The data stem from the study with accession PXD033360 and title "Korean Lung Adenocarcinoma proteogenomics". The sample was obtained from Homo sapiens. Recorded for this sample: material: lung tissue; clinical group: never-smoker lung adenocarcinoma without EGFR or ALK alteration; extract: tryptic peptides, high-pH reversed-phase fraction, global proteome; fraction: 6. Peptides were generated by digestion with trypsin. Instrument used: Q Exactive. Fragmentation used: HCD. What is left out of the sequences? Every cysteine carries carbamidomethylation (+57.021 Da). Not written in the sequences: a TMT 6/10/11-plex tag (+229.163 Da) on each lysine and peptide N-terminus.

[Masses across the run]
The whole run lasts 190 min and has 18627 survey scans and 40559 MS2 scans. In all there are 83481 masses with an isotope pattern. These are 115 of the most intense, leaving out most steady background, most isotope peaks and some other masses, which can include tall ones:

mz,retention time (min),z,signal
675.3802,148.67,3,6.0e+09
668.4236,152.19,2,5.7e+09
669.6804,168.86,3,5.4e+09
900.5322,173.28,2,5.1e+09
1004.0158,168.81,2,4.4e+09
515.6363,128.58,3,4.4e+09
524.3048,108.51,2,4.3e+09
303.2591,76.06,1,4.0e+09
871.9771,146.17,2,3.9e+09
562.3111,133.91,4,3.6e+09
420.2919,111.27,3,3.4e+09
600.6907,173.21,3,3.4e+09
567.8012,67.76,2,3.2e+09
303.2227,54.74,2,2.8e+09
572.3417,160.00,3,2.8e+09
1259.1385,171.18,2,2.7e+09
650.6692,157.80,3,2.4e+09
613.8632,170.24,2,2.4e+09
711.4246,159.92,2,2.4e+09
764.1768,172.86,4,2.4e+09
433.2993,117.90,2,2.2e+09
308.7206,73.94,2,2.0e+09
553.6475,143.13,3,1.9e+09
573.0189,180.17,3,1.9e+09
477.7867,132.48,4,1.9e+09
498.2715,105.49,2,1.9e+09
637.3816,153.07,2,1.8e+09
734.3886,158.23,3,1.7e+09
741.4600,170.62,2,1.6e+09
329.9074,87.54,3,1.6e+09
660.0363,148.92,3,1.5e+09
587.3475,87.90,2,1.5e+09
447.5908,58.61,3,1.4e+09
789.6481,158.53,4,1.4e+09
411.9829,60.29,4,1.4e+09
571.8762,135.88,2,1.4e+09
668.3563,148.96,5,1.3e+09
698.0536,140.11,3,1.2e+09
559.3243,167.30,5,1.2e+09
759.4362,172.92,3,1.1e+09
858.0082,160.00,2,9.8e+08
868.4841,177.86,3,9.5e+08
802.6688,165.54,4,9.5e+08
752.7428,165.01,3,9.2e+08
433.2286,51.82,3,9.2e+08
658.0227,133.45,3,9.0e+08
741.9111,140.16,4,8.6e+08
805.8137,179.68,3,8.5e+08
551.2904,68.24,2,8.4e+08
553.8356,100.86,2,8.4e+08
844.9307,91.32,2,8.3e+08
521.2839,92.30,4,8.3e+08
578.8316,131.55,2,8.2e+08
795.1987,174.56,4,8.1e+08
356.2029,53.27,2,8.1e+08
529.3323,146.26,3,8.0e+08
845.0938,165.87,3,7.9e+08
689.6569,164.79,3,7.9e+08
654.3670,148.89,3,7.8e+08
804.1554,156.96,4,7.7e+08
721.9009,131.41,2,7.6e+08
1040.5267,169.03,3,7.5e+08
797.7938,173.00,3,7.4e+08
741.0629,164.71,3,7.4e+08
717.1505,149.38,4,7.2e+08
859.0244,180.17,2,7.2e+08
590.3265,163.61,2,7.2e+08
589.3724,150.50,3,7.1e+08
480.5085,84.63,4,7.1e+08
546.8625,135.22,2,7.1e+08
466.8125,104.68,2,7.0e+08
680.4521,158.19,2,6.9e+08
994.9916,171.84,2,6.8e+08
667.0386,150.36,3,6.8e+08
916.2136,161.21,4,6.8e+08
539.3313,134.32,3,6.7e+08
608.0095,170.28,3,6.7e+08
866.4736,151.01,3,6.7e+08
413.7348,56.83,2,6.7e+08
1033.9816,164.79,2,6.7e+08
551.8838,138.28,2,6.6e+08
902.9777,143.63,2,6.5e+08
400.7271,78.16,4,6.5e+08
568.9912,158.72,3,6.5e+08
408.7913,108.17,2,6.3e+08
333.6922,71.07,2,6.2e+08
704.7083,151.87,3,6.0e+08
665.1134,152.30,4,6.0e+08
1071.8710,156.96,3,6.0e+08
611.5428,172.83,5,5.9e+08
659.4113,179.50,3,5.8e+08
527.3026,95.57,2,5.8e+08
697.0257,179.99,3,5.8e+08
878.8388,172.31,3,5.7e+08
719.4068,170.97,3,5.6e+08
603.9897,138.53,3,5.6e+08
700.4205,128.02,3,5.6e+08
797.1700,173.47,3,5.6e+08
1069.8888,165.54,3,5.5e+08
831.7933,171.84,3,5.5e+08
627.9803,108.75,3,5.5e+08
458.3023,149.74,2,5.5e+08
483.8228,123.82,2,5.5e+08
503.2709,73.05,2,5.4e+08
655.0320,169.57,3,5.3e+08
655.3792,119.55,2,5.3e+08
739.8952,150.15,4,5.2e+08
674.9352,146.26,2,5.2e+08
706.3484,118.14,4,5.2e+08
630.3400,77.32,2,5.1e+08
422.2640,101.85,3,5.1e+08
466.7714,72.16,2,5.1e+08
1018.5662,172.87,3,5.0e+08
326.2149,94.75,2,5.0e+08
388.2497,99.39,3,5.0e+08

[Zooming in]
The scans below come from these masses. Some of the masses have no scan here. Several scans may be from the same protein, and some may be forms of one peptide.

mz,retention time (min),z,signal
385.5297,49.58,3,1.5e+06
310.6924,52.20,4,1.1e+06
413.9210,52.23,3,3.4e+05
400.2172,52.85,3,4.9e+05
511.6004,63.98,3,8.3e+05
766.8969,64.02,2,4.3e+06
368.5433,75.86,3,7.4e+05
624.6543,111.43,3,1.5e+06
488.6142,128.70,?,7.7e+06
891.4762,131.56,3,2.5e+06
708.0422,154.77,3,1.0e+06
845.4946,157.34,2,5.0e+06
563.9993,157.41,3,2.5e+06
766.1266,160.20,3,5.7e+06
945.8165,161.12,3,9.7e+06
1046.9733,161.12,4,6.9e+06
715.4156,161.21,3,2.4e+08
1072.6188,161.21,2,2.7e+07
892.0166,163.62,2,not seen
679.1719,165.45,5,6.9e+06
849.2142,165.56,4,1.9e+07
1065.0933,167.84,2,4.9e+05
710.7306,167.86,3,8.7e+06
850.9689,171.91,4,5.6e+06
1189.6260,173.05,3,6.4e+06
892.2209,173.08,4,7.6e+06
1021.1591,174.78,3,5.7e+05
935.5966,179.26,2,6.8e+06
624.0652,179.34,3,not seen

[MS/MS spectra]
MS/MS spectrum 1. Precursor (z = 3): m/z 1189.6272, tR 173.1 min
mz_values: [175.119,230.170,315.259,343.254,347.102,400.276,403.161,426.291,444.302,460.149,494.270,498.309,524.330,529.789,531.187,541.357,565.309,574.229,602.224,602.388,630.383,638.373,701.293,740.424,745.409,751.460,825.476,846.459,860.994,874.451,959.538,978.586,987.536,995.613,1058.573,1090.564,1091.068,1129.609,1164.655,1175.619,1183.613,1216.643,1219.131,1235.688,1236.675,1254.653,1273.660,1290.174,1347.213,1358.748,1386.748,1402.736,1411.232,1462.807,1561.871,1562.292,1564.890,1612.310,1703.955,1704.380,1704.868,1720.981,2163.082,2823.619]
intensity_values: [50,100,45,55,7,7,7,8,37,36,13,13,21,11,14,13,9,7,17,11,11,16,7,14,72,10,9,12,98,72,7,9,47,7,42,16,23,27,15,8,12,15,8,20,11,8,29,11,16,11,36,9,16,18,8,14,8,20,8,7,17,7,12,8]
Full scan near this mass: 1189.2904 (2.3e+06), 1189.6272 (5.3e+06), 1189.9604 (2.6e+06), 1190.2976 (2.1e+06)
Assignments:
ion	m/z
y1	175.119
y4	541.357
y8	995.613
y8++	498.309
y13++	740.424
y15++	825.476
y16	1720.981
y16++	860.994
y20++	1090.564
y22++	1175.619
y23++	1219.131
y24++	1254.653
y25++	1290.174
y27++	1411.232
y30++	1612.310
b1	343.254
b2	444.302
b3	630.383
b4	745.409
b5	874.451
b6	987.536
b7	1058.573
b8	1129.609
b9	1216.643
b10	1273.660
b11	1386.748
y4-NH3	524.330
y5-NH3	638.373
y6-NH3	751.460
y8-NH3	978.586
y10-NH3	1164.655
y11-NH3	1235.688
y13-NH3	1462.807
y14-NH3	1561.871
y16-NH3	1703.955
y20-NH3	2163.082
b2-H2O	426.291
a1	315.259
a3	602.388
a5	846.459
a6	959.538
a11	1358.748
precursor-NH3+++	1183.613
internal-CDA	347.102
internal-TWD	403.161
internal-PSCD	460.149
internal-PSCDA	531.187
internal-PSCDAA	602.224
tag ion	230.170
y20++ isotope	1091.068
Rank 1: ITWDELAASGLPSCDAAVNLAGENILNPLRR isolated at M+1 - 98%
From: Epimerase family protein SDR39U1 (SDR39U1, Q9NRG7)

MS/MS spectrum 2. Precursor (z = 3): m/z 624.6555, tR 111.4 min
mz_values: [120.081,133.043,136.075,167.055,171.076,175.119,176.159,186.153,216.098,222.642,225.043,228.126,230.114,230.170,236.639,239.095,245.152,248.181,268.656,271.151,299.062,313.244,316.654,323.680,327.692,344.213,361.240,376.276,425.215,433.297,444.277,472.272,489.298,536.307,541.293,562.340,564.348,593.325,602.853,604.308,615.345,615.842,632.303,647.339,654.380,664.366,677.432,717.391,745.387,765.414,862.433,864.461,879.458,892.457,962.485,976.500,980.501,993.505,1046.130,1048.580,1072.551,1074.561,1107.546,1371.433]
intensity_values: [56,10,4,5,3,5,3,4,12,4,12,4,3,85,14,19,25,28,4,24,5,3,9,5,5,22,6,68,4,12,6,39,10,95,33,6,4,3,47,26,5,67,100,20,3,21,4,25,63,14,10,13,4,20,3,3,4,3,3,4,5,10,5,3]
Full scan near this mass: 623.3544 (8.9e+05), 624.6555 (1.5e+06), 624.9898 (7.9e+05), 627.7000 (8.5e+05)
Assignments:
ion	m/z
y1	376.276
y2	536.307
y2++	268.656
y3	664.366
y4	765.414
y5	879.458
y6	980.501
b1	344.213
b2	472.272
b3	632.303
b4	745.387
b5	892.457
b6	993.505
b7	1107.546
y3-NH3	647.339
y5-NH3	862.433
y6-H2O	962.485
a2	444.277
a3	604.308
a4	717.391
a5	864.461
internal-TN	216.098
internal-TQ	230.114
imm F	120.081
imm C(cam)	133.043
tag ion	230.170
Rank 1: NQCLFTNTQCK - 99%
From: Zinc finger protein 346 (ZNF346, Q9UL40)

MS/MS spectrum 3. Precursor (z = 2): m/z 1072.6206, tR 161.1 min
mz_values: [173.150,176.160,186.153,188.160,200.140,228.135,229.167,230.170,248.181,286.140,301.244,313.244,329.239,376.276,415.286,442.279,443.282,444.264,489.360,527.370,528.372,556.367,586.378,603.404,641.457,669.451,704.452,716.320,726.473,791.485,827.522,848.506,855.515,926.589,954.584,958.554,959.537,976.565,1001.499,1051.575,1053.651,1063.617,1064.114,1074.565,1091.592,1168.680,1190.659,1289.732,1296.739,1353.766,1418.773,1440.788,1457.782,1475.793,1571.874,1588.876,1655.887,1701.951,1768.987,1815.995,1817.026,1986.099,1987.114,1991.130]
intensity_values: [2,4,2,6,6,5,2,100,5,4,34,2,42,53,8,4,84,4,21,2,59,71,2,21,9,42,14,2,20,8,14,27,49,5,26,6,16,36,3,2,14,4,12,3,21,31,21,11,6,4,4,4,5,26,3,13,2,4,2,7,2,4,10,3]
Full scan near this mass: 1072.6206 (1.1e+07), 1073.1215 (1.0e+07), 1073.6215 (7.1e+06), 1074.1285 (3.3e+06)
Assignments:
ion	m/z
y1	376.276
y2	489.360
y3	603.404
y4	704.452
y5	791.485
y6	848.506
y7	976.565
y8	1091.592
y9	1190.659
y10	1289.732
y11	1418.773
y12	1475.793
y13	1588.876
y14	1701.951
y15	1815.995
b1	329.239
b2	443.282
b3	556.367
b4	669.451
b5	726.473
b6	855.515
b7	954.584
b8	1053.651
b9	1168.680
b10	1296.739
b11	1353.766
b12	1440.788
b14	1655.887
y3-NH3	586.378
y7-H2O	958.554
y7-NH3	959.537
y8-NH3	1074.565
y12-H2O	1457.782
a1	301.244
a2	415.286
a3	528.372
a4	641.457
a6	827.522
a7	926.589
precursor-H2O++	1063.617
precursor-NH3++	1064.114
internal-NI-CO	200.140
internal-NI	228.135
internal-GEV	286.140
tag ion	230.170
Rank 1: VNIIGEVVDQGSTNLK - 99%
From: Gamma-adducin (ADD3, Q9UEY8)

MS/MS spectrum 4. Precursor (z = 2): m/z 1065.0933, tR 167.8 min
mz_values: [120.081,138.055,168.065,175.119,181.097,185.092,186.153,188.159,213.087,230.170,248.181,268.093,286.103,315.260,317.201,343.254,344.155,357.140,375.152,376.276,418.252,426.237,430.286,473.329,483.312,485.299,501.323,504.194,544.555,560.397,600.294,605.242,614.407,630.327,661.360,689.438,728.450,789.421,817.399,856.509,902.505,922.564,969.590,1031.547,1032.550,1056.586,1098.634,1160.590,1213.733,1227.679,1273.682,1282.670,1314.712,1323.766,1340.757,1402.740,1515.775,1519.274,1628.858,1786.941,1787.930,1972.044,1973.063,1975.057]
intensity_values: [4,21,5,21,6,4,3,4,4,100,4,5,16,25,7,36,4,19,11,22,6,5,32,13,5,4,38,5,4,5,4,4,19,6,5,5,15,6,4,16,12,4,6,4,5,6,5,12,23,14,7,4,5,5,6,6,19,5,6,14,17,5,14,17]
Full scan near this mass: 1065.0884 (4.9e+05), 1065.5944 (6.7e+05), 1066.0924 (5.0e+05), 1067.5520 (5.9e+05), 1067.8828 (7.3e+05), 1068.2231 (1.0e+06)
Assignments:
ion	m/z
y1	175.119
y6	661.360
y7	789.421
y8	902.505
y9	1031.547
y10	1160.590
y11	1273.682
y13	1515.775
y14	1628.858
y16	1786.941
b1	343.254
b2	430.286
b3	501.323
b4	614.407
b5	728.450
b6	856.509
b7	969.590
b8	1098.634
b9	1227.679
b10	1340.757
b3-H2O	483.312
a1	315.260
a3	473.329
precursor-NH3++	1056.586
internal-QSQ	344.155
tag ion	230.170
y9 isotope	1032.550
y16 isotope	1787.930
Rank 1: ISAINQLEEIQSQLASR - 99%
From: Serologically defined colon cancer antigen 8 (SDCCAG8, Q86SQ7)

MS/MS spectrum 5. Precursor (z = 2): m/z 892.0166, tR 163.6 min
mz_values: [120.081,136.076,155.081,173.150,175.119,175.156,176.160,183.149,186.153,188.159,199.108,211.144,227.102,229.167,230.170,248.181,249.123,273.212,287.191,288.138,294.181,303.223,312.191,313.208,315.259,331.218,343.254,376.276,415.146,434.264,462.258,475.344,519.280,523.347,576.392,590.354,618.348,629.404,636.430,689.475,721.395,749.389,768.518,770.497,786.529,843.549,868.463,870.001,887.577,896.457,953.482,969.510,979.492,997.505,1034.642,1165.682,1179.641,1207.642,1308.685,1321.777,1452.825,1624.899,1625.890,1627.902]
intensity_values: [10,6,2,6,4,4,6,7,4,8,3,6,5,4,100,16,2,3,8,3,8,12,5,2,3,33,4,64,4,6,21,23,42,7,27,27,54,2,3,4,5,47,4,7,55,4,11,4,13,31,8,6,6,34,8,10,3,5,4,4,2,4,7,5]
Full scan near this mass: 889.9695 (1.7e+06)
Assignments:
ion	m/z
y1	376.276
y2	475.344
y3	576.392
y4	689.475
y5	786.529
y6	887.577
y7	1034.642
y8	1165.682
y10	1321.777
y11	1452.825
b1	331.218
b2	462.258
b3	519.280
b4	618.348
b5	749.389
b6	896.457
b7	997.505
b9	1207.642
b10	1308.685
y5-H2O	768.518
b7-H2O	979.492
a1	303.223
a2	434.264
a4	590.354
a5	721.395
a6	868.463
a7	969.510
a9	1179.641
internal-PL-CO	183.149
internal-TP	199.108
internal-PL	211.144
internal-FT	249.123
internal-MGV	288.138
internal-TPL-H2O	294.181
internal-TPL	312.191
imm F	120.081
tag ion	230.170
Rank 1: TMGVMFTPLTVK - 99%
From: Eukaryotic translation initiation factor 3 subunit F (EIF3F, O00303)

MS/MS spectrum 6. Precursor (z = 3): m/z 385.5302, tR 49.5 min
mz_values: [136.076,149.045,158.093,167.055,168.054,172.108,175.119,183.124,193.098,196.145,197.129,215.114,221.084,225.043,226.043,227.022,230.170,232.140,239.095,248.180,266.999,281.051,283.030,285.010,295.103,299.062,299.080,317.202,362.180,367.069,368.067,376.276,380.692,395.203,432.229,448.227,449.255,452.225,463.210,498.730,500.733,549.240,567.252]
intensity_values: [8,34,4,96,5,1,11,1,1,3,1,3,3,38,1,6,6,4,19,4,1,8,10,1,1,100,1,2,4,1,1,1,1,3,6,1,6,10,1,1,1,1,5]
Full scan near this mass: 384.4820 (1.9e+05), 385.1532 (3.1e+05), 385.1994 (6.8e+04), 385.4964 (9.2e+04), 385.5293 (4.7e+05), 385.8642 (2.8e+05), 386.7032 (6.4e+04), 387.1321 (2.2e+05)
Assignments:
ion	m/z
y1	175.119
y2	232.140
y3	395.203
y4	452.225
y5	567.252
y6++	362.180
b1	317.202
b2	432.229
b5++	380.692
y1-NH3	158.093
y2-NH3	215.114
y5-H2O	549.240
imm Y	136.076
tag ion	230.170
Rank 1: SDRDGYGR - 90%
From: RNA-binding motif protein, X chromosome (RBMX, P38159)

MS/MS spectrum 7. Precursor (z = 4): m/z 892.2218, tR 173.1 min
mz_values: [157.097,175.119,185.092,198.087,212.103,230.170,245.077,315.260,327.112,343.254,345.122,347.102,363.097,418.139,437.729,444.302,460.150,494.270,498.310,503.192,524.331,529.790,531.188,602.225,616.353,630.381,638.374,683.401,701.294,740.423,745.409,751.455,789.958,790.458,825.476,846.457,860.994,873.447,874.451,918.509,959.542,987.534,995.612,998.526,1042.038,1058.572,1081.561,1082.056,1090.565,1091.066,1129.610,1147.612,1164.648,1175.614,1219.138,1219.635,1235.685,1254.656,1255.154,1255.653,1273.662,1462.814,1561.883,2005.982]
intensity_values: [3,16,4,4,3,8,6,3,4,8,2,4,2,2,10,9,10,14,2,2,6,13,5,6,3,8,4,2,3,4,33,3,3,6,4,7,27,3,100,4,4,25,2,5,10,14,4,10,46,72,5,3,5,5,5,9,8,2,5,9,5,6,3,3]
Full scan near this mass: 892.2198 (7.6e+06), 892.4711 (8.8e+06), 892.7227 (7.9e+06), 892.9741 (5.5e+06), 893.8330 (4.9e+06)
Assignments:
ion	m/z
y1	175.119
y8	995.612
y8++	498.310
y12++	683.401
y13++	740.423
y14++	789.958
y15++	825.476
y16++	860.994
y17++	918.509
y18++	998.526
y19++	1042.038
y20++	1090.565
y22++	1175.614
y23++	1219.138
y24++	1254.656
b1	343.254
b2	444.302
b3	630.381
b4	745.409
b5	874.451
b6	987.534
b7	1058.572
b8	1129.610
b10	1273.662
y4-NH3	524.331
y5-NH3	638.374
y6-NH3	751.455
y10-NH3	1164.648
y11-NH3	1235.685
y13-NH3	1462.814
y14-NH3	1561.883
y20-H2O++	1081.561
y20-NH3++	1082.056
b10-H2O	1255.653
a1	315.260
a5	846.457
a6	959.542
internal-PS-CO	157.097
internal-PS	185.092
internal-NP	212.103
internal-DE	245.077
internal-PSC-H2O	327.112
internal-PSC	345.122
internal-CDA	347.102
internal-SCD	363.097
internal-CDAA	418.139
internal-PSCD	460.150
internal-PSCDA	531.188
internal-PSCDAA	602.225
tag ion	230.170
y14++ isotope	790.458
y20++ isotope	1091.066
y23++ isotope	1219.635
y24++ isotope	1255.154
Rank 1: ITWDELAASGLPSCDAAVNLAGENILNPLRR - 99%
From: Epimerase family protein SDR39U1 (SDR39U1, Q9NRG7)

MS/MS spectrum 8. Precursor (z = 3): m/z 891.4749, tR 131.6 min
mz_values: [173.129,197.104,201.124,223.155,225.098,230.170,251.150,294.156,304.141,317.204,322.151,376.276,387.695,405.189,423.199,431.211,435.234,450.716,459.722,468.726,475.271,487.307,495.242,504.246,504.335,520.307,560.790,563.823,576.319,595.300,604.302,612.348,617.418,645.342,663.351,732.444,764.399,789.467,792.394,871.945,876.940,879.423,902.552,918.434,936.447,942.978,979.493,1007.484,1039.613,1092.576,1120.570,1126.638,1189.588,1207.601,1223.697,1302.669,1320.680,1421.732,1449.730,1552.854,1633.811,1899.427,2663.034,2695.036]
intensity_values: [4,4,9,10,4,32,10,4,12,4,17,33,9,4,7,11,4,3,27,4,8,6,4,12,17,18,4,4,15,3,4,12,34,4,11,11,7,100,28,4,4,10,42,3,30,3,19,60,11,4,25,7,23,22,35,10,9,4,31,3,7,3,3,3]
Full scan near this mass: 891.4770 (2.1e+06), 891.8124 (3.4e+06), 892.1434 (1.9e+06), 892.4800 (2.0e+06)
Assignments:
ion	m/z
y1	376.276
y2	504.335
y3	617.418
y4	732.444
y5	789.467
y6	902.552
y7	1039.613
y7++	520.307
y8	1126.638
y8++	563.823
y9	1223.697
y9++	612.348
y12	1552.854
b1	317.204
b3	475.271
b4	576.319
b5	663.351
b6	792.394
b7	879.423
b8	936.447
b9	1007.484
b10	1120.570
b11	1207.601
b12	1320.680
b13	1449.730
b15	1633.811
y2-NH3	487.307
b5-H2O	645.342
b8-H2O	918.434
b11-H2O	1189.588
b12-H2O	1302.669
b16-H2O++	876.940
a6	764.399
a9	979.493
a10	1092.576
a13	1421.732
internal-LS-CO	173.129
internal-SH-CO	197.104
internal-LS	201.124
internal-HI-CO	223.155
internal-SH	225.098
internal-HI	251.150
internal-PSH-H2O	304.141
internal-PSH	322.151
internal-HIGD	423.199
internal-PSHI	435.234
tag ion	230.170
Rank 1: SGTTSESGALSLEPSHIGDLQK - 99%
From: FMR1-interacting protein NUFIP2 (NUFIP2, Q7Z417)

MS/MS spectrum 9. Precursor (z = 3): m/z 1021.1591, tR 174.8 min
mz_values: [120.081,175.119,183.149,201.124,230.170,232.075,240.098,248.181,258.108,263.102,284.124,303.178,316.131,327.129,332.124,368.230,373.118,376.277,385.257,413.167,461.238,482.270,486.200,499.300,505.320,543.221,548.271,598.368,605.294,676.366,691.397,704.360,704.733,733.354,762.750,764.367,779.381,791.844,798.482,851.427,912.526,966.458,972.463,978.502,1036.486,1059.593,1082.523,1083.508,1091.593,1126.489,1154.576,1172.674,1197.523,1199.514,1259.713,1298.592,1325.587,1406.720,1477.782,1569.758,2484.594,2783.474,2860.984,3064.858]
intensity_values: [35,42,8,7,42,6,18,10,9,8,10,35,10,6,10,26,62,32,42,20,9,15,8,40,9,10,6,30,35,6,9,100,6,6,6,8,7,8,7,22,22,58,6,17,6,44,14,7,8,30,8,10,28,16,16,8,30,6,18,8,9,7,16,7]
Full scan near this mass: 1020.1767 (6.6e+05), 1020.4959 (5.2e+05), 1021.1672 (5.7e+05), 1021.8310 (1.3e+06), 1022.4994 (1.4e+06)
Assignments:
ion	m/z
y1	175.119
y3	385.257
y4	499.300
y5	598.368
y7	798.482
y8	912.526
y9	1059.593
y10	1172.674
y11	1259.713
y13	1477.782
b2	461.238
b3	548.271
b4	605.294
b5	704.360
b6	851.427
b7	966.458
b8	1126.489
b9	1197.523
b10	1325.587
y3-NH3	368.230
y4-NH3	482.270
a5	676.366
internal-SL	201.124
internal-CA	232.075
internal-QE-H2O	240.098
internal-QE	258.108
internal-FD	263.102
imm F	120.081
tag ion	230.170
Rank 1: ACSGVFDCAQQESMSLFNTVVNPIR isolated at M+2 - 99%
From: Cell cycle progression protein 1 (CCPG1, Q9ULG6)

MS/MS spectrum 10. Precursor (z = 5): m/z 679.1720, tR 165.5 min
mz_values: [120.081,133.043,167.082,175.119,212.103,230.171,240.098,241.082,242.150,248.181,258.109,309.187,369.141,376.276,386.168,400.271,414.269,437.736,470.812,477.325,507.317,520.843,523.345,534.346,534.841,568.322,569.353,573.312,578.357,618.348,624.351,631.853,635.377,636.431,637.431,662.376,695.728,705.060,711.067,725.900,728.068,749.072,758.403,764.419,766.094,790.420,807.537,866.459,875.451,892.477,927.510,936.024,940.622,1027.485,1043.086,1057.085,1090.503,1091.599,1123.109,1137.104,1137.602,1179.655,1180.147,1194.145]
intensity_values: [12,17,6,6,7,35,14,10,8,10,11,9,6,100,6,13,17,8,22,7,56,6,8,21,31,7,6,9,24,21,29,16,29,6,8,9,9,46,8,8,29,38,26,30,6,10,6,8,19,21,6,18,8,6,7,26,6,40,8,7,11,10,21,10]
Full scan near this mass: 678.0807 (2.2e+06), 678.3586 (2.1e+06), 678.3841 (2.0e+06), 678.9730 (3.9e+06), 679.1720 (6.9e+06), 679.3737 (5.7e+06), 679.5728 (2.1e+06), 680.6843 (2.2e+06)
Assignments:
ion	m/z
y1	376.276
y2	507.317
y3	635.377
y4	764.419
y5	892.477
b5++	414.269
b6	940.622
b6++	470.812
b7++	534.841
b8++	578.357
b14++	936.024
b14+++	624.351
b16++	1057.085
b16+++	705.060
b17++	1137.104
b17+++	758.403
y3-NH3	618.348
y5-NH3	875.451
y5-H2O++	437.736
b14-NH3++	927.510
internal-QE-H2O	240.098
internal-QI	242.150
internal-QE	258.109
internal-QEQ	386.168
imm F	120.081
imm C(cam)	133.043
tag ion	230.171
b17++ isotope	1137.602
Rank 1: RVTQILQSPAFREDLECLIQEQMK isolated at M+1 - 99%
From: Gamma-adducin (ADD3, Q9UEY8)

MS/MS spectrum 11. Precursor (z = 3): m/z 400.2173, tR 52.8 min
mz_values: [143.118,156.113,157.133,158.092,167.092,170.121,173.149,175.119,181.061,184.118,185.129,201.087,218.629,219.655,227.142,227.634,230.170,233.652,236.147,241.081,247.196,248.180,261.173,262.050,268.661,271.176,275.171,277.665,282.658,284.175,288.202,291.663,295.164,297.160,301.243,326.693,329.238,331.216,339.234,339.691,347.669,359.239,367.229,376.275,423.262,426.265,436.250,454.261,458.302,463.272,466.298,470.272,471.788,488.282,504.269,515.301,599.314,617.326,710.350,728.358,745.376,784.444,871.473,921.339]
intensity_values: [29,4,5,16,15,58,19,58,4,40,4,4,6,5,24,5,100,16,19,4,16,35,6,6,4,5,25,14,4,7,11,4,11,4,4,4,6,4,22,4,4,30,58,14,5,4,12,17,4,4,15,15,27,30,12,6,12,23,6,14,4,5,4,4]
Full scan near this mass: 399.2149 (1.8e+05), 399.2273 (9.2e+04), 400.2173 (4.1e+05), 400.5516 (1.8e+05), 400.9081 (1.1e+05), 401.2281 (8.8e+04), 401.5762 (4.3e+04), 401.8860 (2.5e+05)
Assignments:
ion	m/z
y1	175.119
y2	288.202
y3	359.239
y4	488.282
y5	617.326
y6	745.376
b1	367.229
b1++	184.118
b2	454.261
b2++	227.634
b3++	291.663
y1-NH3	158.092
y2-NH3	271.176
y4-H2O	470.272
y5-H2O	599.314
y6-NH3	728.358
b2-H2O	436.250
b2-H2O++	218.629
b3-H2O++	282.658
b4-NH3++	347.669
a1	339.234
a2	426.265
internal-AL-CO	157.133
internal-AL	185.129
internal-EA	201.087
tag ion	230.170
Rank 1: HSQEEALR - 99%
From: Pyridoxal kinase (PDXK, O00764)

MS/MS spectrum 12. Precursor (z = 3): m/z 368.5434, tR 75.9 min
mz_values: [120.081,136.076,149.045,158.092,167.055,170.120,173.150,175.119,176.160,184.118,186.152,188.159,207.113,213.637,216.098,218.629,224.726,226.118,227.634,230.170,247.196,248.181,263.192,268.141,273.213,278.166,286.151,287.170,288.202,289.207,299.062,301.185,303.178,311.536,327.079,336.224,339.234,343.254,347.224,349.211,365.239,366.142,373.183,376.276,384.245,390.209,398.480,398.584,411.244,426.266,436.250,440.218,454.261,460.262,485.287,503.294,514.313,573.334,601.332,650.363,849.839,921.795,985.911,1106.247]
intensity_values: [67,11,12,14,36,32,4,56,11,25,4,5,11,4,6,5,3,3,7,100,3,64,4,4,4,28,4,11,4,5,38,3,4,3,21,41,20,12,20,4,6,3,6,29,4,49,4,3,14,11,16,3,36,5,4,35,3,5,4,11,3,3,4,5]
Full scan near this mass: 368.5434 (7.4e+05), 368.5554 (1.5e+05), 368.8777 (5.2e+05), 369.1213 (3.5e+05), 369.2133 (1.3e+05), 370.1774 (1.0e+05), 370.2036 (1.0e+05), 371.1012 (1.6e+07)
Assignments:
ion	m/z
y1	175.119
y2	303.178
y3	390.209
y4	503.294
y5	650.363
b1++	184.118
b2	454.261
b2++	227.634
b3	601.332
y1-NH3	158.092
y2-NH3	286.151
y3-NH3	373.183
y4-H2O	485.287
b2-H2O	436.250
b2-H2O++	218.629
a1	339.234
a2	426.266
a3	573.334
imm F	120.081
tag ion	230.170
Rank 1: HSFLSQR - 99%
From: Cell cycle progression protein 1 (CCPG1, Q9ULG6) (or a close relative)

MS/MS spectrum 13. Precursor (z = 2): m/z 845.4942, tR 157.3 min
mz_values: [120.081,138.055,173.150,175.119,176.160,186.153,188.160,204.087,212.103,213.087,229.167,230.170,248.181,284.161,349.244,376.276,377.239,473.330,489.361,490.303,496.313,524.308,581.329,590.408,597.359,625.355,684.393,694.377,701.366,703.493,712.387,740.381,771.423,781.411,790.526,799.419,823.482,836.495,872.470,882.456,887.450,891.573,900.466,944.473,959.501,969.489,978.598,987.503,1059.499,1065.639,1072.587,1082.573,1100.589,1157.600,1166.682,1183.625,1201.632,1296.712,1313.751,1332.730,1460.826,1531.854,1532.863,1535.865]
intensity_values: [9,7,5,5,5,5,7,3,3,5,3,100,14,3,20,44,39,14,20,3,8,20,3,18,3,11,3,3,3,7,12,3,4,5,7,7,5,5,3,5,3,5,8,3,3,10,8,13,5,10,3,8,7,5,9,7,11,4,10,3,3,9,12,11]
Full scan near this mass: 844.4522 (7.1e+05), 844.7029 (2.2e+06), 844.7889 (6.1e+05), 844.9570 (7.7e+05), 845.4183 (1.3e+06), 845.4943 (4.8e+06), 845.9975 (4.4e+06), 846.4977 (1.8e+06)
Assignments:
ion	m/z
y1	376.276
y2	489.361
y3	590.408
y4	703.493
y5	790.526
y6	891.573
y7	978.598
y8	1065.639
y9	1166.682
y10	1313.751
b1	377.239
b2	524.308
b3	625.355
b4	712.387
b5	799.419
b6	900.466
b7	987.503
b8	1100.589
b9	1201.632
b4-H2O	694.377
b5-H2O	781.411
b6-H2O	882.456
b7-H2O	969.489
b8-H2O	1082.573
b9-H2O	1183.625
b10-H2O	1296.712
a1	349.244
a2	496.313
a3	597.359
a4	684.393
a5	771.423
a6	872.470
a7	959.501
a8	1072.587
precursor-H2O++	836.495
imm F	120.081
tag ion	230.170
Rank 1: FFTSSTSLTLK - 99%
From: Nuclear pore complex protein Nup88 (NUP88, Q99567)

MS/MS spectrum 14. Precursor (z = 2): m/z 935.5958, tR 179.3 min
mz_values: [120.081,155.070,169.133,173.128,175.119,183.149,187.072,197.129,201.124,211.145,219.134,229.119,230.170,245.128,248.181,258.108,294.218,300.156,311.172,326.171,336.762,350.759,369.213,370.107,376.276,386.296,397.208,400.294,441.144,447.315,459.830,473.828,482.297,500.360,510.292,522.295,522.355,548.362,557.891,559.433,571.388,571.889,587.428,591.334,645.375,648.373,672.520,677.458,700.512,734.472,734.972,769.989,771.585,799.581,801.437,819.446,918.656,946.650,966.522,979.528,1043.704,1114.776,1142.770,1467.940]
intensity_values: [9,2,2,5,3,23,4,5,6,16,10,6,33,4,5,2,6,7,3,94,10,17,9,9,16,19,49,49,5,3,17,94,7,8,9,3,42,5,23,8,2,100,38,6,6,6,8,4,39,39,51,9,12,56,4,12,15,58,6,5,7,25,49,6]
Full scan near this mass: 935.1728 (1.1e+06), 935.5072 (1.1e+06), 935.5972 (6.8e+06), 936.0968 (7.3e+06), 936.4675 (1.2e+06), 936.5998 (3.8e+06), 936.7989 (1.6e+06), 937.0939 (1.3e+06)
Assignments:
ion	m/z
y2	219.134
b1	587.428
b2	700.512
b3	799.581
b4	946.650
b5	1043.704
b6	1142.770
b6++	571.889
b9	1467.940
b9++	734.472
b10++	769.989
y2-H2O	201.124
a1	559.433
a2	672.520
a3	771.585
a4	918.656
a6	1114.776
internal-LDA	300.156
internal-PLD	326.171
internal-PLDA	397.208
internal-PLDAL	510.292
internal-PVPLD	522.295
imm F	120.081
tag ion	230.170
b9++ isotope	734.972
Rank 1: KLVFPVPLDALSL - 99%
From: Isoform B of Caspase-10 (CASP10, Q92851-2) (or a close relative)

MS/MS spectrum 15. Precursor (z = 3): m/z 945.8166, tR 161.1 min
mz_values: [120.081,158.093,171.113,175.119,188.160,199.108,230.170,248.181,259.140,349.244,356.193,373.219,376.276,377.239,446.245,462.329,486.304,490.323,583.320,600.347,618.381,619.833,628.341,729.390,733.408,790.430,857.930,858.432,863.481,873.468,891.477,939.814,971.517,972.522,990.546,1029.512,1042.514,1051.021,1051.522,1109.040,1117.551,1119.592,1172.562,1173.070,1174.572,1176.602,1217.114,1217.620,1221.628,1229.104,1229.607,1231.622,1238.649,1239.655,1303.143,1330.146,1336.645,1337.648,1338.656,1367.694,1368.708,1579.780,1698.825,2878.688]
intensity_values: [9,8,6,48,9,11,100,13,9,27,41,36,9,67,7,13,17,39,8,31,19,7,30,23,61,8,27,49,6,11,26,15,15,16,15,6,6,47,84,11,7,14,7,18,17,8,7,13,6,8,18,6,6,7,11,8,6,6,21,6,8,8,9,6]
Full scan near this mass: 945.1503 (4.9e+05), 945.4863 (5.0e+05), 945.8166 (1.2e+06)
Assignments:
ion	m/z
y1	175.119
y3	373.219
y4	486.304
y5	600.347
y6	729.390
y7	858.432
y8	971.517
y10++	628.341
y14++	857.930
y18++	1051.021
y20++	1172.562
y21++	1229.104
b1	377.239
b2	490.323
b3	618.381
b4	733.408
b5	790.430
b6	891.477
b7	990.546
b8	1119.592
b9	1176.602
b10	1336.645
b17++	1117.551
b18++	1174.572
y1-NH3	158.093
y2-NH3	259.140
y3-NH3	356.193
y5-NH3	583.320
y10-NH3	1238.649
y10-NH3++	619.833
y11-NH3	1367.694
y18-NH3++	1042.514
b6-H2O	873.468
b17-NH3++	1109.040
a1	349.244
a2	462.329
a6	863.481
internal-PT-CO	171.113
internal-PT	199.108
imm F	120.081
tag ion	230.170
y8 isotope	972.522
y18++ isotope	1051.522
y20++ isotope	1173.070
y21++ isotope	1229.607
y10-NH3 isotope	1239.655
b10 isotope	1337.648
b10 2nd isotope	1338.656
y11-NH3 isotope	1368.708
Rank 1: FLQDGTVEGCLEQRLEENLPTR isolated at M+2 - 99%
From: C2 domain-containing protein 5 (C2CD5, Q86YS7)

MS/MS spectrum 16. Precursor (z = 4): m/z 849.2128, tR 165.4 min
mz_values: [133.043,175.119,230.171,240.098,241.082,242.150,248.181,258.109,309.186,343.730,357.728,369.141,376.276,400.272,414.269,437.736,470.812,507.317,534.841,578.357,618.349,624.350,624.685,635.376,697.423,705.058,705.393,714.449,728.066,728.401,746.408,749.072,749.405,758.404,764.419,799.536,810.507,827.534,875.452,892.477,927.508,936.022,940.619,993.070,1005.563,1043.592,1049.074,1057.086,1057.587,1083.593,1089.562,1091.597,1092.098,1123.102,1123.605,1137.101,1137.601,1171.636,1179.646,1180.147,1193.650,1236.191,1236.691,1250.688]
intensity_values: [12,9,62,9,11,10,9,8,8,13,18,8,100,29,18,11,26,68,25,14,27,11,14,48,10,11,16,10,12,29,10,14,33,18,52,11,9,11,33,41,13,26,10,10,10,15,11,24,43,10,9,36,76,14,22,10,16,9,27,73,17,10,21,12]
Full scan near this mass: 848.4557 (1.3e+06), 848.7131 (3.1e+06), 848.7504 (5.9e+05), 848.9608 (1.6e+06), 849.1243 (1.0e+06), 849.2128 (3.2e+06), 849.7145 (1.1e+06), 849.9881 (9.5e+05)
Assignments:
ion	m/z
y1	376.276
y2	507.317
y3	635.376
y4	764.419
y5	892.477
y6	1005.563
b4	714.449
b4++	357.728
b5	827.534
b5++	414.269
b6	940.619
b6++	470.812
b7++	534.841
b8++	578.357
b14++	936.022
b14+++	624.350
b16++	1057.086
b16+++	705.058
b17++	1137.101
b17+++	758.404
b18++	1193.650
y3-NH3	618.349
y4-H2O	746.408
y5-NH3	875.452
y5-H2O++	437.736
b4-NH3	697.423
b5-NH3	810.507
b14-NH3++	927.508
a5	799.536
internal-QE-H2O	240.098
internal-QI	242.150
internal-QE	258.109
imm C(cam)	133.043
tag ion	230.171
b14+++ isotope	624.685
b16+++ isotope	705.393
b16++ isotope	1057.587
b17++ isotope	1137.601
Rank 1: RVTQILQSPAFREDLECLIQEQMK isolated at M+3 - 99%
From: Gamma-adducin (ADD3, Q9UEY8)

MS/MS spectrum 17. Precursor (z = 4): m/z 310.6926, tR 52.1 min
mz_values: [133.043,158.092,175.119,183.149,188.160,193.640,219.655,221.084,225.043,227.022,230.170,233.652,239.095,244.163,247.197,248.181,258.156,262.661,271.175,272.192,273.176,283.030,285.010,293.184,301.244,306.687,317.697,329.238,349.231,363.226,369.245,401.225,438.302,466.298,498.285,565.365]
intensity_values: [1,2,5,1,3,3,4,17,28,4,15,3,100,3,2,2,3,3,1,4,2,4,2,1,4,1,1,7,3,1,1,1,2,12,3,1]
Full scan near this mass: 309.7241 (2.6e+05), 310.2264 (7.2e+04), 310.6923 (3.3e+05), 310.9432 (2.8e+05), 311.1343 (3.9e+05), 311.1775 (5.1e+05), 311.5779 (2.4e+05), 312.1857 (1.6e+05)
Assignments:
ion	m/z
y1	175.119
b1++	193.640
b3++	306.687
b4++	363.226
y1-NH3	158.092
y3-NH3	401.225
b2-NH3	498.285
tag ion	230.170
Rank 1: REPLPSRR - 90%
From: RNA-binding motif protein, X chromosome (RBMX, P38159) (or a close relative)

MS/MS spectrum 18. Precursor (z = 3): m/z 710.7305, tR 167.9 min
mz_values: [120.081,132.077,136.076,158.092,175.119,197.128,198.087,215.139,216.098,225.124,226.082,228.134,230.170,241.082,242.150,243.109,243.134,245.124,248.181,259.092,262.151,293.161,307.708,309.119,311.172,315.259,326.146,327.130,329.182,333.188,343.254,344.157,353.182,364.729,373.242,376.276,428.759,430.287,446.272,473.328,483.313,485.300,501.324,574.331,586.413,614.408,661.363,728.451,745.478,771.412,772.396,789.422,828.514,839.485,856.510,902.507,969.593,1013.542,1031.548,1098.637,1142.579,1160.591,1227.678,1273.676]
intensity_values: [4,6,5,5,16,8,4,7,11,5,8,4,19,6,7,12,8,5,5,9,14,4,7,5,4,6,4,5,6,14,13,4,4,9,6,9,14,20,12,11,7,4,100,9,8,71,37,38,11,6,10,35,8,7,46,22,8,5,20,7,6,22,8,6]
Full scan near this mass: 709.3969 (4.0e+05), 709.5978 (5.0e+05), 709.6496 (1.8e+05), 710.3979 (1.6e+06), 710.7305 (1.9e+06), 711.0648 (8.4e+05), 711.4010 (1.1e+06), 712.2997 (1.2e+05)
Assignments:
ion	m/z
y1	175.119
y2	262.151
y3	333.188
y4	446.272
y5	574.331
y6	661.363
y7	789.422
y8	902.507
y9	1031.548
y10	1160.591
y11	1273.676
b1	343.254
b2	430.287
b3	501.324
b4	614.408
b5	728.451
b6	856.510
b7	969.593
b8	1098.637
b9	1227.678
y1-NH3	158.092
y2-NH3	245.124
y7-H2O	771.412
y7-NH3	772.396
y9-H2O	1013.542
y10-H2O	1142.579
b3-H2O	483.313
b6-NH3	839.485
a1	315.259
a3	473.328
a4	586.413
a6	828.514
internal-QS-H2O	198.087
internal-LE-CO	215.139
internal-QS	216.098
internal-LE-H2O	225.124
internal-IN	228.134
internal-EE-H2O	241.082
internal-QL	242.150
internal-NQ	243.109
internal-LE	243.134
internal-EE	259.092
internal-IQS-H2O	311.172
internal-QSQ-H2O	326.146
internal-IQS	329.182
internal-QSQ	344.157
tag ion	230.170
Rank 1: ISAINQLEEIQSQLASR isolated at M+1 - 99%
From: Serologically defined colon cancer antigen 8 (SDCCAG8, Q86SQ7)

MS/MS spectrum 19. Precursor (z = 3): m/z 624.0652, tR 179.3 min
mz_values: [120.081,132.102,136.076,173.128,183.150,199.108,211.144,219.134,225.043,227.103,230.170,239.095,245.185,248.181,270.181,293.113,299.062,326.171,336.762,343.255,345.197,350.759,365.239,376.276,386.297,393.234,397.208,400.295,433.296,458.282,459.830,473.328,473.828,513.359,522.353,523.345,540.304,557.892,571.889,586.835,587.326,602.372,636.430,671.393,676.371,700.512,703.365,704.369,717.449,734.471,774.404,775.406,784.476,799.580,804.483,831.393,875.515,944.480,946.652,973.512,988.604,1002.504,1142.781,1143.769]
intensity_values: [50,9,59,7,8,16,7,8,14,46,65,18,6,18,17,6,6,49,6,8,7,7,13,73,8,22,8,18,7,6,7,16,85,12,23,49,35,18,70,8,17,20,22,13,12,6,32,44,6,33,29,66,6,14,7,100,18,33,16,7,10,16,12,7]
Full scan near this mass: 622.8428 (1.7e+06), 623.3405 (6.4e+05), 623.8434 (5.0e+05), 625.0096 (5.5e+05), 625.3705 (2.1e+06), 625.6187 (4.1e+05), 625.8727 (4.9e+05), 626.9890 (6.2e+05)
Same neutral mass as scan 14, in a different charge state and at about the same time. The peaks in common include scan 14's b2, b3, b4, b6++, b9++ and y2.
Assignments:
ion	m/z
y1	132.102
y2	219.134
b2	700.512
b2++	350.759
b3	799.580
b3++	400.295
b4	946.652
b4++	473.828
b5++	522.353
b6++	571.889
b9++	734.471
internal-PLD	326.171
internal-PLDA	397.208
imm F	120.081
tag ion	230.170
Rank 1: KLVFPVPLDALSL - 98%
From: Isoform B of Caspase-10 (CASP10, Q92851-2) (or a close relative)

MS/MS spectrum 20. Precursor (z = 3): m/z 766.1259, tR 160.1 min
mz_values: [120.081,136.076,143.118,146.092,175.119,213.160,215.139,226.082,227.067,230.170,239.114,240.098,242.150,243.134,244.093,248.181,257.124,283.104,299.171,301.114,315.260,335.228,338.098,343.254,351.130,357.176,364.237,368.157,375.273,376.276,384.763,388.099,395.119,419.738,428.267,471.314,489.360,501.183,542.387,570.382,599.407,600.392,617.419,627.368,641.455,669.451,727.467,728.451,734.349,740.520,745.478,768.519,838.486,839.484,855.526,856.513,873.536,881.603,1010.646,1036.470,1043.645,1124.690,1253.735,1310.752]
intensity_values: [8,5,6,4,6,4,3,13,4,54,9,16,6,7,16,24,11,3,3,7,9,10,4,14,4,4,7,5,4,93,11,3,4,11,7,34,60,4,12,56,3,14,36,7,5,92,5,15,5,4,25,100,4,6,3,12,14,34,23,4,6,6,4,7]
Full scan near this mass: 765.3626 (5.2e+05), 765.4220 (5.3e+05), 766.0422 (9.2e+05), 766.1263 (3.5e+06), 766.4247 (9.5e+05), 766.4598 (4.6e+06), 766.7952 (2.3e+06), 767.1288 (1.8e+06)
Assignments:
ion	m/z
y1	376.276
y2	489.360
y3	617.419
y4	745.478
y5	873.536
y7	1043.645
b1	343.254
b2	471.314
b3	570.382
b4	669.451
b5	768.519
b6	881.603
b7	1010.646
b8	1124.690
b9	1253.735
b10	1310.752
y3-H2O	599.407
y3-NH3	600.392
y4-H2O	727.467
y4-NH3	728.451
y5-NH3	856.513
a1	315.260
a3	542.387
a4	641.455
a5	740.520
internal-VL	213.160
internal-LE-CO	215.139
internal-EN-H2O	226.082
internal-LQ	242.150
internal-LE	243.134
internal-EN	244.093
internal-QQ	257.124
internal-NEG-H2O	283.104
internal-GLQ	299.171
internal-NEG	301.114
internal-LEN	357.176
tag ion	230.170
Rank 1: IQVVVLENEGLQQQLK - 99%
From: Serologically defined colon cancer antigen 8 (SDCCAG8, Q86SQ7)

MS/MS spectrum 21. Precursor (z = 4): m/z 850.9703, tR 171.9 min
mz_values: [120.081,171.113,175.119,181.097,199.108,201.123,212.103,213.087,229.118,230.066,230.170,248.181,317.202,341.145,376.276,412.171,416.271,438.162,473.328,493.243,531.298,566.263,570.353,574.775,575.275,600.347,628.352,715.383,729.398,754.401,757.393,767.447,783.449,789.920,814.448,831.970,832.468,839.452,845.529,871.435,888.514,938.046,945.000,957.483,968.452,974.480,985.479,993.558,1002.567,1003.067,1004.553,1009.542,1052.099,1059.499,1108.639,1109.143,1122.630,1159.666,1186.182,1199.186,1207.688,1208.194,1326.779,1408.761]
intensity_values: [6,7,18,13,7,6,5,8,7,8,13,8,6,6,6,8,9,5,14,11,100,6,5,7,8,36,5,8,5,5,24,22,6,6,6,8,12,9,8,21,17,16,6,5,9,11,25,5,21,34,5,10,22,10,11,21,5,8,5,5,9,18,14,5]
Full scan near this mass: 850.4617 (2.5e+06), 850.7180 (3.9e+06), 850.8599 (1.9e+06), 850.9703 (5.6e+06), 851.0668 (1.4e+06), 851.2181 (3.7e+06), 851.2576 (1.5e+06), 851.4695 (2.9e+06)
Assignments:
ion	m/z
y1	175.119
y7	783.449
y9	1009.542
y10	1122.630
y14++	767.447
y15++	831.970
y16++	888.514
y17++	938.046
y18++	1002.567
y19++	1052.099
y20++	1108.639
y22++	1207.688
b1	317.202
b2	416.271
b3	531.298
b4	628.352
b5	757.393
b6	871.435
b7	985.479
b24++	1408.761
y18-H2O++	993.558
y22-NH3++	1199.186
b7-NH3	968.452
a5	729.398
a7	957.483
internal-AV	171.113
internal-PT-H2O	181.097
internal-PT	199.108
internal-TV	201.123
internal-NP	212.103
internal-DP	213.087
internal-VE	229.118
internal-PEN	341.145
tag ion	230.170
y15++ isotope	832.468
y18++ isotope	1003.067
y20++ isotope	1109.143
y22++ isotope	1208.194
Rank 1: SVDPENNPTLVEVLEGVVRLPETVHTAVR isolated at M+2 - 99%
From: Transportin-3 (TNPO3, Q9Y5L0)

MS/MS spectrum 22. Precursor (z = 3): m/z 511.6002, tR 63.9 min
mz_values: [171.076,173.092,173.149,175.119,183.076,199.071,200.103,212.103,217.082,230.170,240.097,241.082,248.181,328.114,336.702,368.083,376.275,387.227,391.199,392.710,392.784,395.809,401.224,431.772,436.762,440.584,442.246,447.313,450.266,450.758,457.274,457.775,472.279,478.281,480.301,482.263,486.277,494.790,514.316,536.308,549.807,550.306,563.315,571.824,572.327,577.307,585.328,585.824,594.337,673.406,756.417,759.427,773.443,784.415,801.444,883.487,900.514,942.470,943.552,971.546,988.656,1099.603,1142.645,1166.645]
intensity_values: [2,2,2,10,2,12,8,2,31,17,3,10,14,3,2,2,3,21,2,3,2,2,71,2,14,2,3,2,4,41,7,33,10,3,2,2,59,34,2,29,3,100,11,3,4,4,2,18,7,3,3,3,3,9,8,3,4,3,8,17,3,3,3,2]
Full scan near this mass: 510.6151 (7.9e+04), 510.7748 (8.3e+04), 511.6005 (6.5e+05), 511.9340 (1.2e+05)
Assignments:
ion	m/z
b4++	336.702
b5	801.444
b5++	401.224
b6	900.514
b6++	450.758
b7	971.546
b7++	486.277
b8	1099.603
b8++	550.306
b9++	585.824
y2-H2O	217.082
b5-NH3	784.415
b5-NH3++	392.710
b6-NH3	883.487
b6-NH3++	442.246
b9-NH3++	577.307
a5	773.443
a7	943.552
internal-AQ	200.103
tag ion	230.170
Rank 1: RTGQEVAQAQES - 98%
From: Protein FAM107B (FAM107B, Q9H098)

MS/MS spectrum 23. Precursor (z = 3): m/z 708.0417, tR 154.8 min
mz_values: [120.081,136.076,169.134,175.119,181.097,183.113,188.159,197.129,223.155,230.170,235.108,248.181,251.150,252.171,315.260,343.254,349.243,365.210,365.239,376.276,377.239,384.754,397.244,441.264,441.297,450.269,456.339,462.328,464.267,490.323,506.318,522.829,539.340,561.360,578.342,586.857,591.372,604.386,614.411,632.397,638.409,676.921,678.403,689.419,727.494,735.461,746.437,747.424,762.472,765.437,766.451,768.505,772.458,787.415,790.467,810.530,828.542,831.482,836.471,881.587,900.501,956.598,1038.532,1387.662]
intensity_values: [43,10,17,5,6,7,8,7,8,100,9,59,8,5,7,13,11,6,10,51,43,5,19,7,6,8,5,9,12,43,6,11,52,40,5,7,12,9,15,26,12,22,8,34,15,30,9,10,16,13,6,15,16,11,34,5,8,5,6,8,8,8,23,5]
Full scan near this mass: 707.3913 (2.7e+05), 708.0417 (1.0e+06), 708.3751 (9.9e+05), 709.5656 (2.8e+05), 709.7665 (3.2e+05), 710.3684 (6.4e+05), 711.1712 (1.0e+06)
Assignments:
ion	m/z
y1	376.276
y2	539.340
y3	638.409
y4	735.461
b1	377.239
b2	490.323
b3	591.372
b4	678.403
b5	765.437
b6	836.471
b8	1038.532
b11	1387.662
b5-H2O	747.424
a1	349.243
a2	462.328
imm F	120.081
imm Y	136.076
tag ion	230.170
Rank 1: FITSSASDFSDPVYK - 99%
From: 3'-5' exoribonuclease 1 (ERI1, Q8IV48)

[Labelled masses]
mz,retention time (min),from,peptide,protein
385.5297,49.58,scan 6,SDRDGYGR,RBMX
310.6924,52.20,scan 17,REPLPSRR,RBMX (or a close relative)
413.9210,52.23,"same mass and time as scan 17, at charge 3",REPLPSRR,RBMX (or a close relative)
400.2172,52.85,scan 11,HSQEEALR,PDXK
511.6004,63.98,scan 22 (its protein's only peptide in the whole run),RTGQEVAQAQES,FAM107B (rests on one peptide)
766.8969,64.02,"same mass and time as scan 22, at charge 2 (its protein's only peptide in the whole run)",RTGQEVAQAQES,FAM107B (rests on one peptide)
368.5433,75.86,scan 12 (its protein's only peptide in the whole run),HSFLSQR,CCPG1 (or a close relative) (rests on one peptide)
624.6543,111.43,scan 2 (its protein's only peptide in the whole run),NQCLFTNTQCK,ZNF346 (rests on one peptide)
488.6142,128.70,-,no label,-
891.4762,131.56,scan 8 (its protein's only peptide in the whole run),SGTTSESGALSLEPSHIGDLQK,NUFIP2 (rests on one peptide)
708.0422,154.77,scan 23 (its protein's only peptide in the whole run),FITSSASDFSDPVYK,ERI1 (rests on one peptide)
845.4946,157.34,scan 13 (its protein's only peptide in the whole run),FFTSSTSLTLK,NUP88 (rests on one peptide)
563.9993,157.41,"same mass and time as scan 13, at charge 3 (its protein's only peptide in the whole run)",FFTSSTSLTLK,NUP88 (rests on one peptide)
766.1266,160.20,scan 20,IQVVVLENEGLQQQLK,SDCCAG8
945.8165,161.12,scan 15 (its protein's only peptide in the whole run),FLQDGTVEGCLEQRLEENLPTR isolated at M+2,C2CD5 (rests on one peptide)
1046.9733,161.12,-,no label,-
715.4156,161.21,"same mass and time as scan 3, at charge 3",VNIIGEVVDQGSTNLK,ADD3
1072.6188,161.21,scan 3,VNIIGEVVDQGSTNLK,ADD3
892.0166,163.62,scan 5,TMGVMFTPLTVK,EIF3F
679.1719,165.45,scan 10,RVTQILQSPAFREDLECLIQEQMK isolated at M+1,ADD3
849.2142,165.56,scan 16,RVTQILQSPAFREDLECLIQEQMK isolated at M+3,ADD3
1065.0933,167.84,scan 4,ISAINQLEEIQSQLASR,SDCCAG8
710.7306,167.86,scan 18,ISAINQLEEIQSQLASR isolated at M+1,SDCCAG8
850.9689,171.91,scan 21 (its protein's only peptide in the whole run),SVDPENNPTLVEVLEGVVRLPETVHTAVR isolated at M+2,TNPO3 (rests on one peptide)
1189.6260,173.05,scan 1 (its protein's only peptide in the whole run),ITWDELAASGLPSCDAAVNLAGENILNPLRR isolated at M+1,SDR39U1 (rests on one peptide)
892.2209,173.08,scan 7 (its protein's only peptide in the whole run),ITWDELAASGLPSCDAAVNLAGENILNPLRR,SDR39U1 (rests on one peptide)
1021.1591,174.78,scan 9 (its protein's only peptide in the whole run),ACSGVFDCAQQESMSLFNTVVNPIR isolated at M+2,CCPG1 (rests on one peptide)
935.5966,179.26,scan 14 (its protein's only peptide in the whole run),KLVFPVPLDALSL,CASP10 (or a close relative) (rests on one peptide)
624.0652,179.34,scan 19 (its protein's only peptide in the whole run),KLVFPVPLDALSL,CASP10 (or a close relative) (rests on one peptide)

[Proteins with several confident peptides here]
- Scans 3, 10 and 16: 2 peptides of Gamma-adducin (ADD3, Q9UEY8). These scans cover residues 57-80 and 192-207 of its 706 residues.
- Scans 4, 18 and 20: 2 peptides of Serologically defined colon cancer antigen 8 (SDCCAG8, Q86SQ7). These scans cover residues 150-165 and 430-446 of its 713 residues.
- Scans 6 and 17: 2 peptides of RNA-binding motif protein, X chromosome (RBMX, P38159). These scans cover residues 196-203 and 261-268 of its 391 residues. 1 of the peptides could also come from a close relative.
- Scans 9 and 12: 2 peptides of Cell cycle progression protein 1 (CCPG1, Q9ULG6). These scans cover residues 366-372 and 628-652 of its 757 residues. 1 of the peptides could also come from a close relative.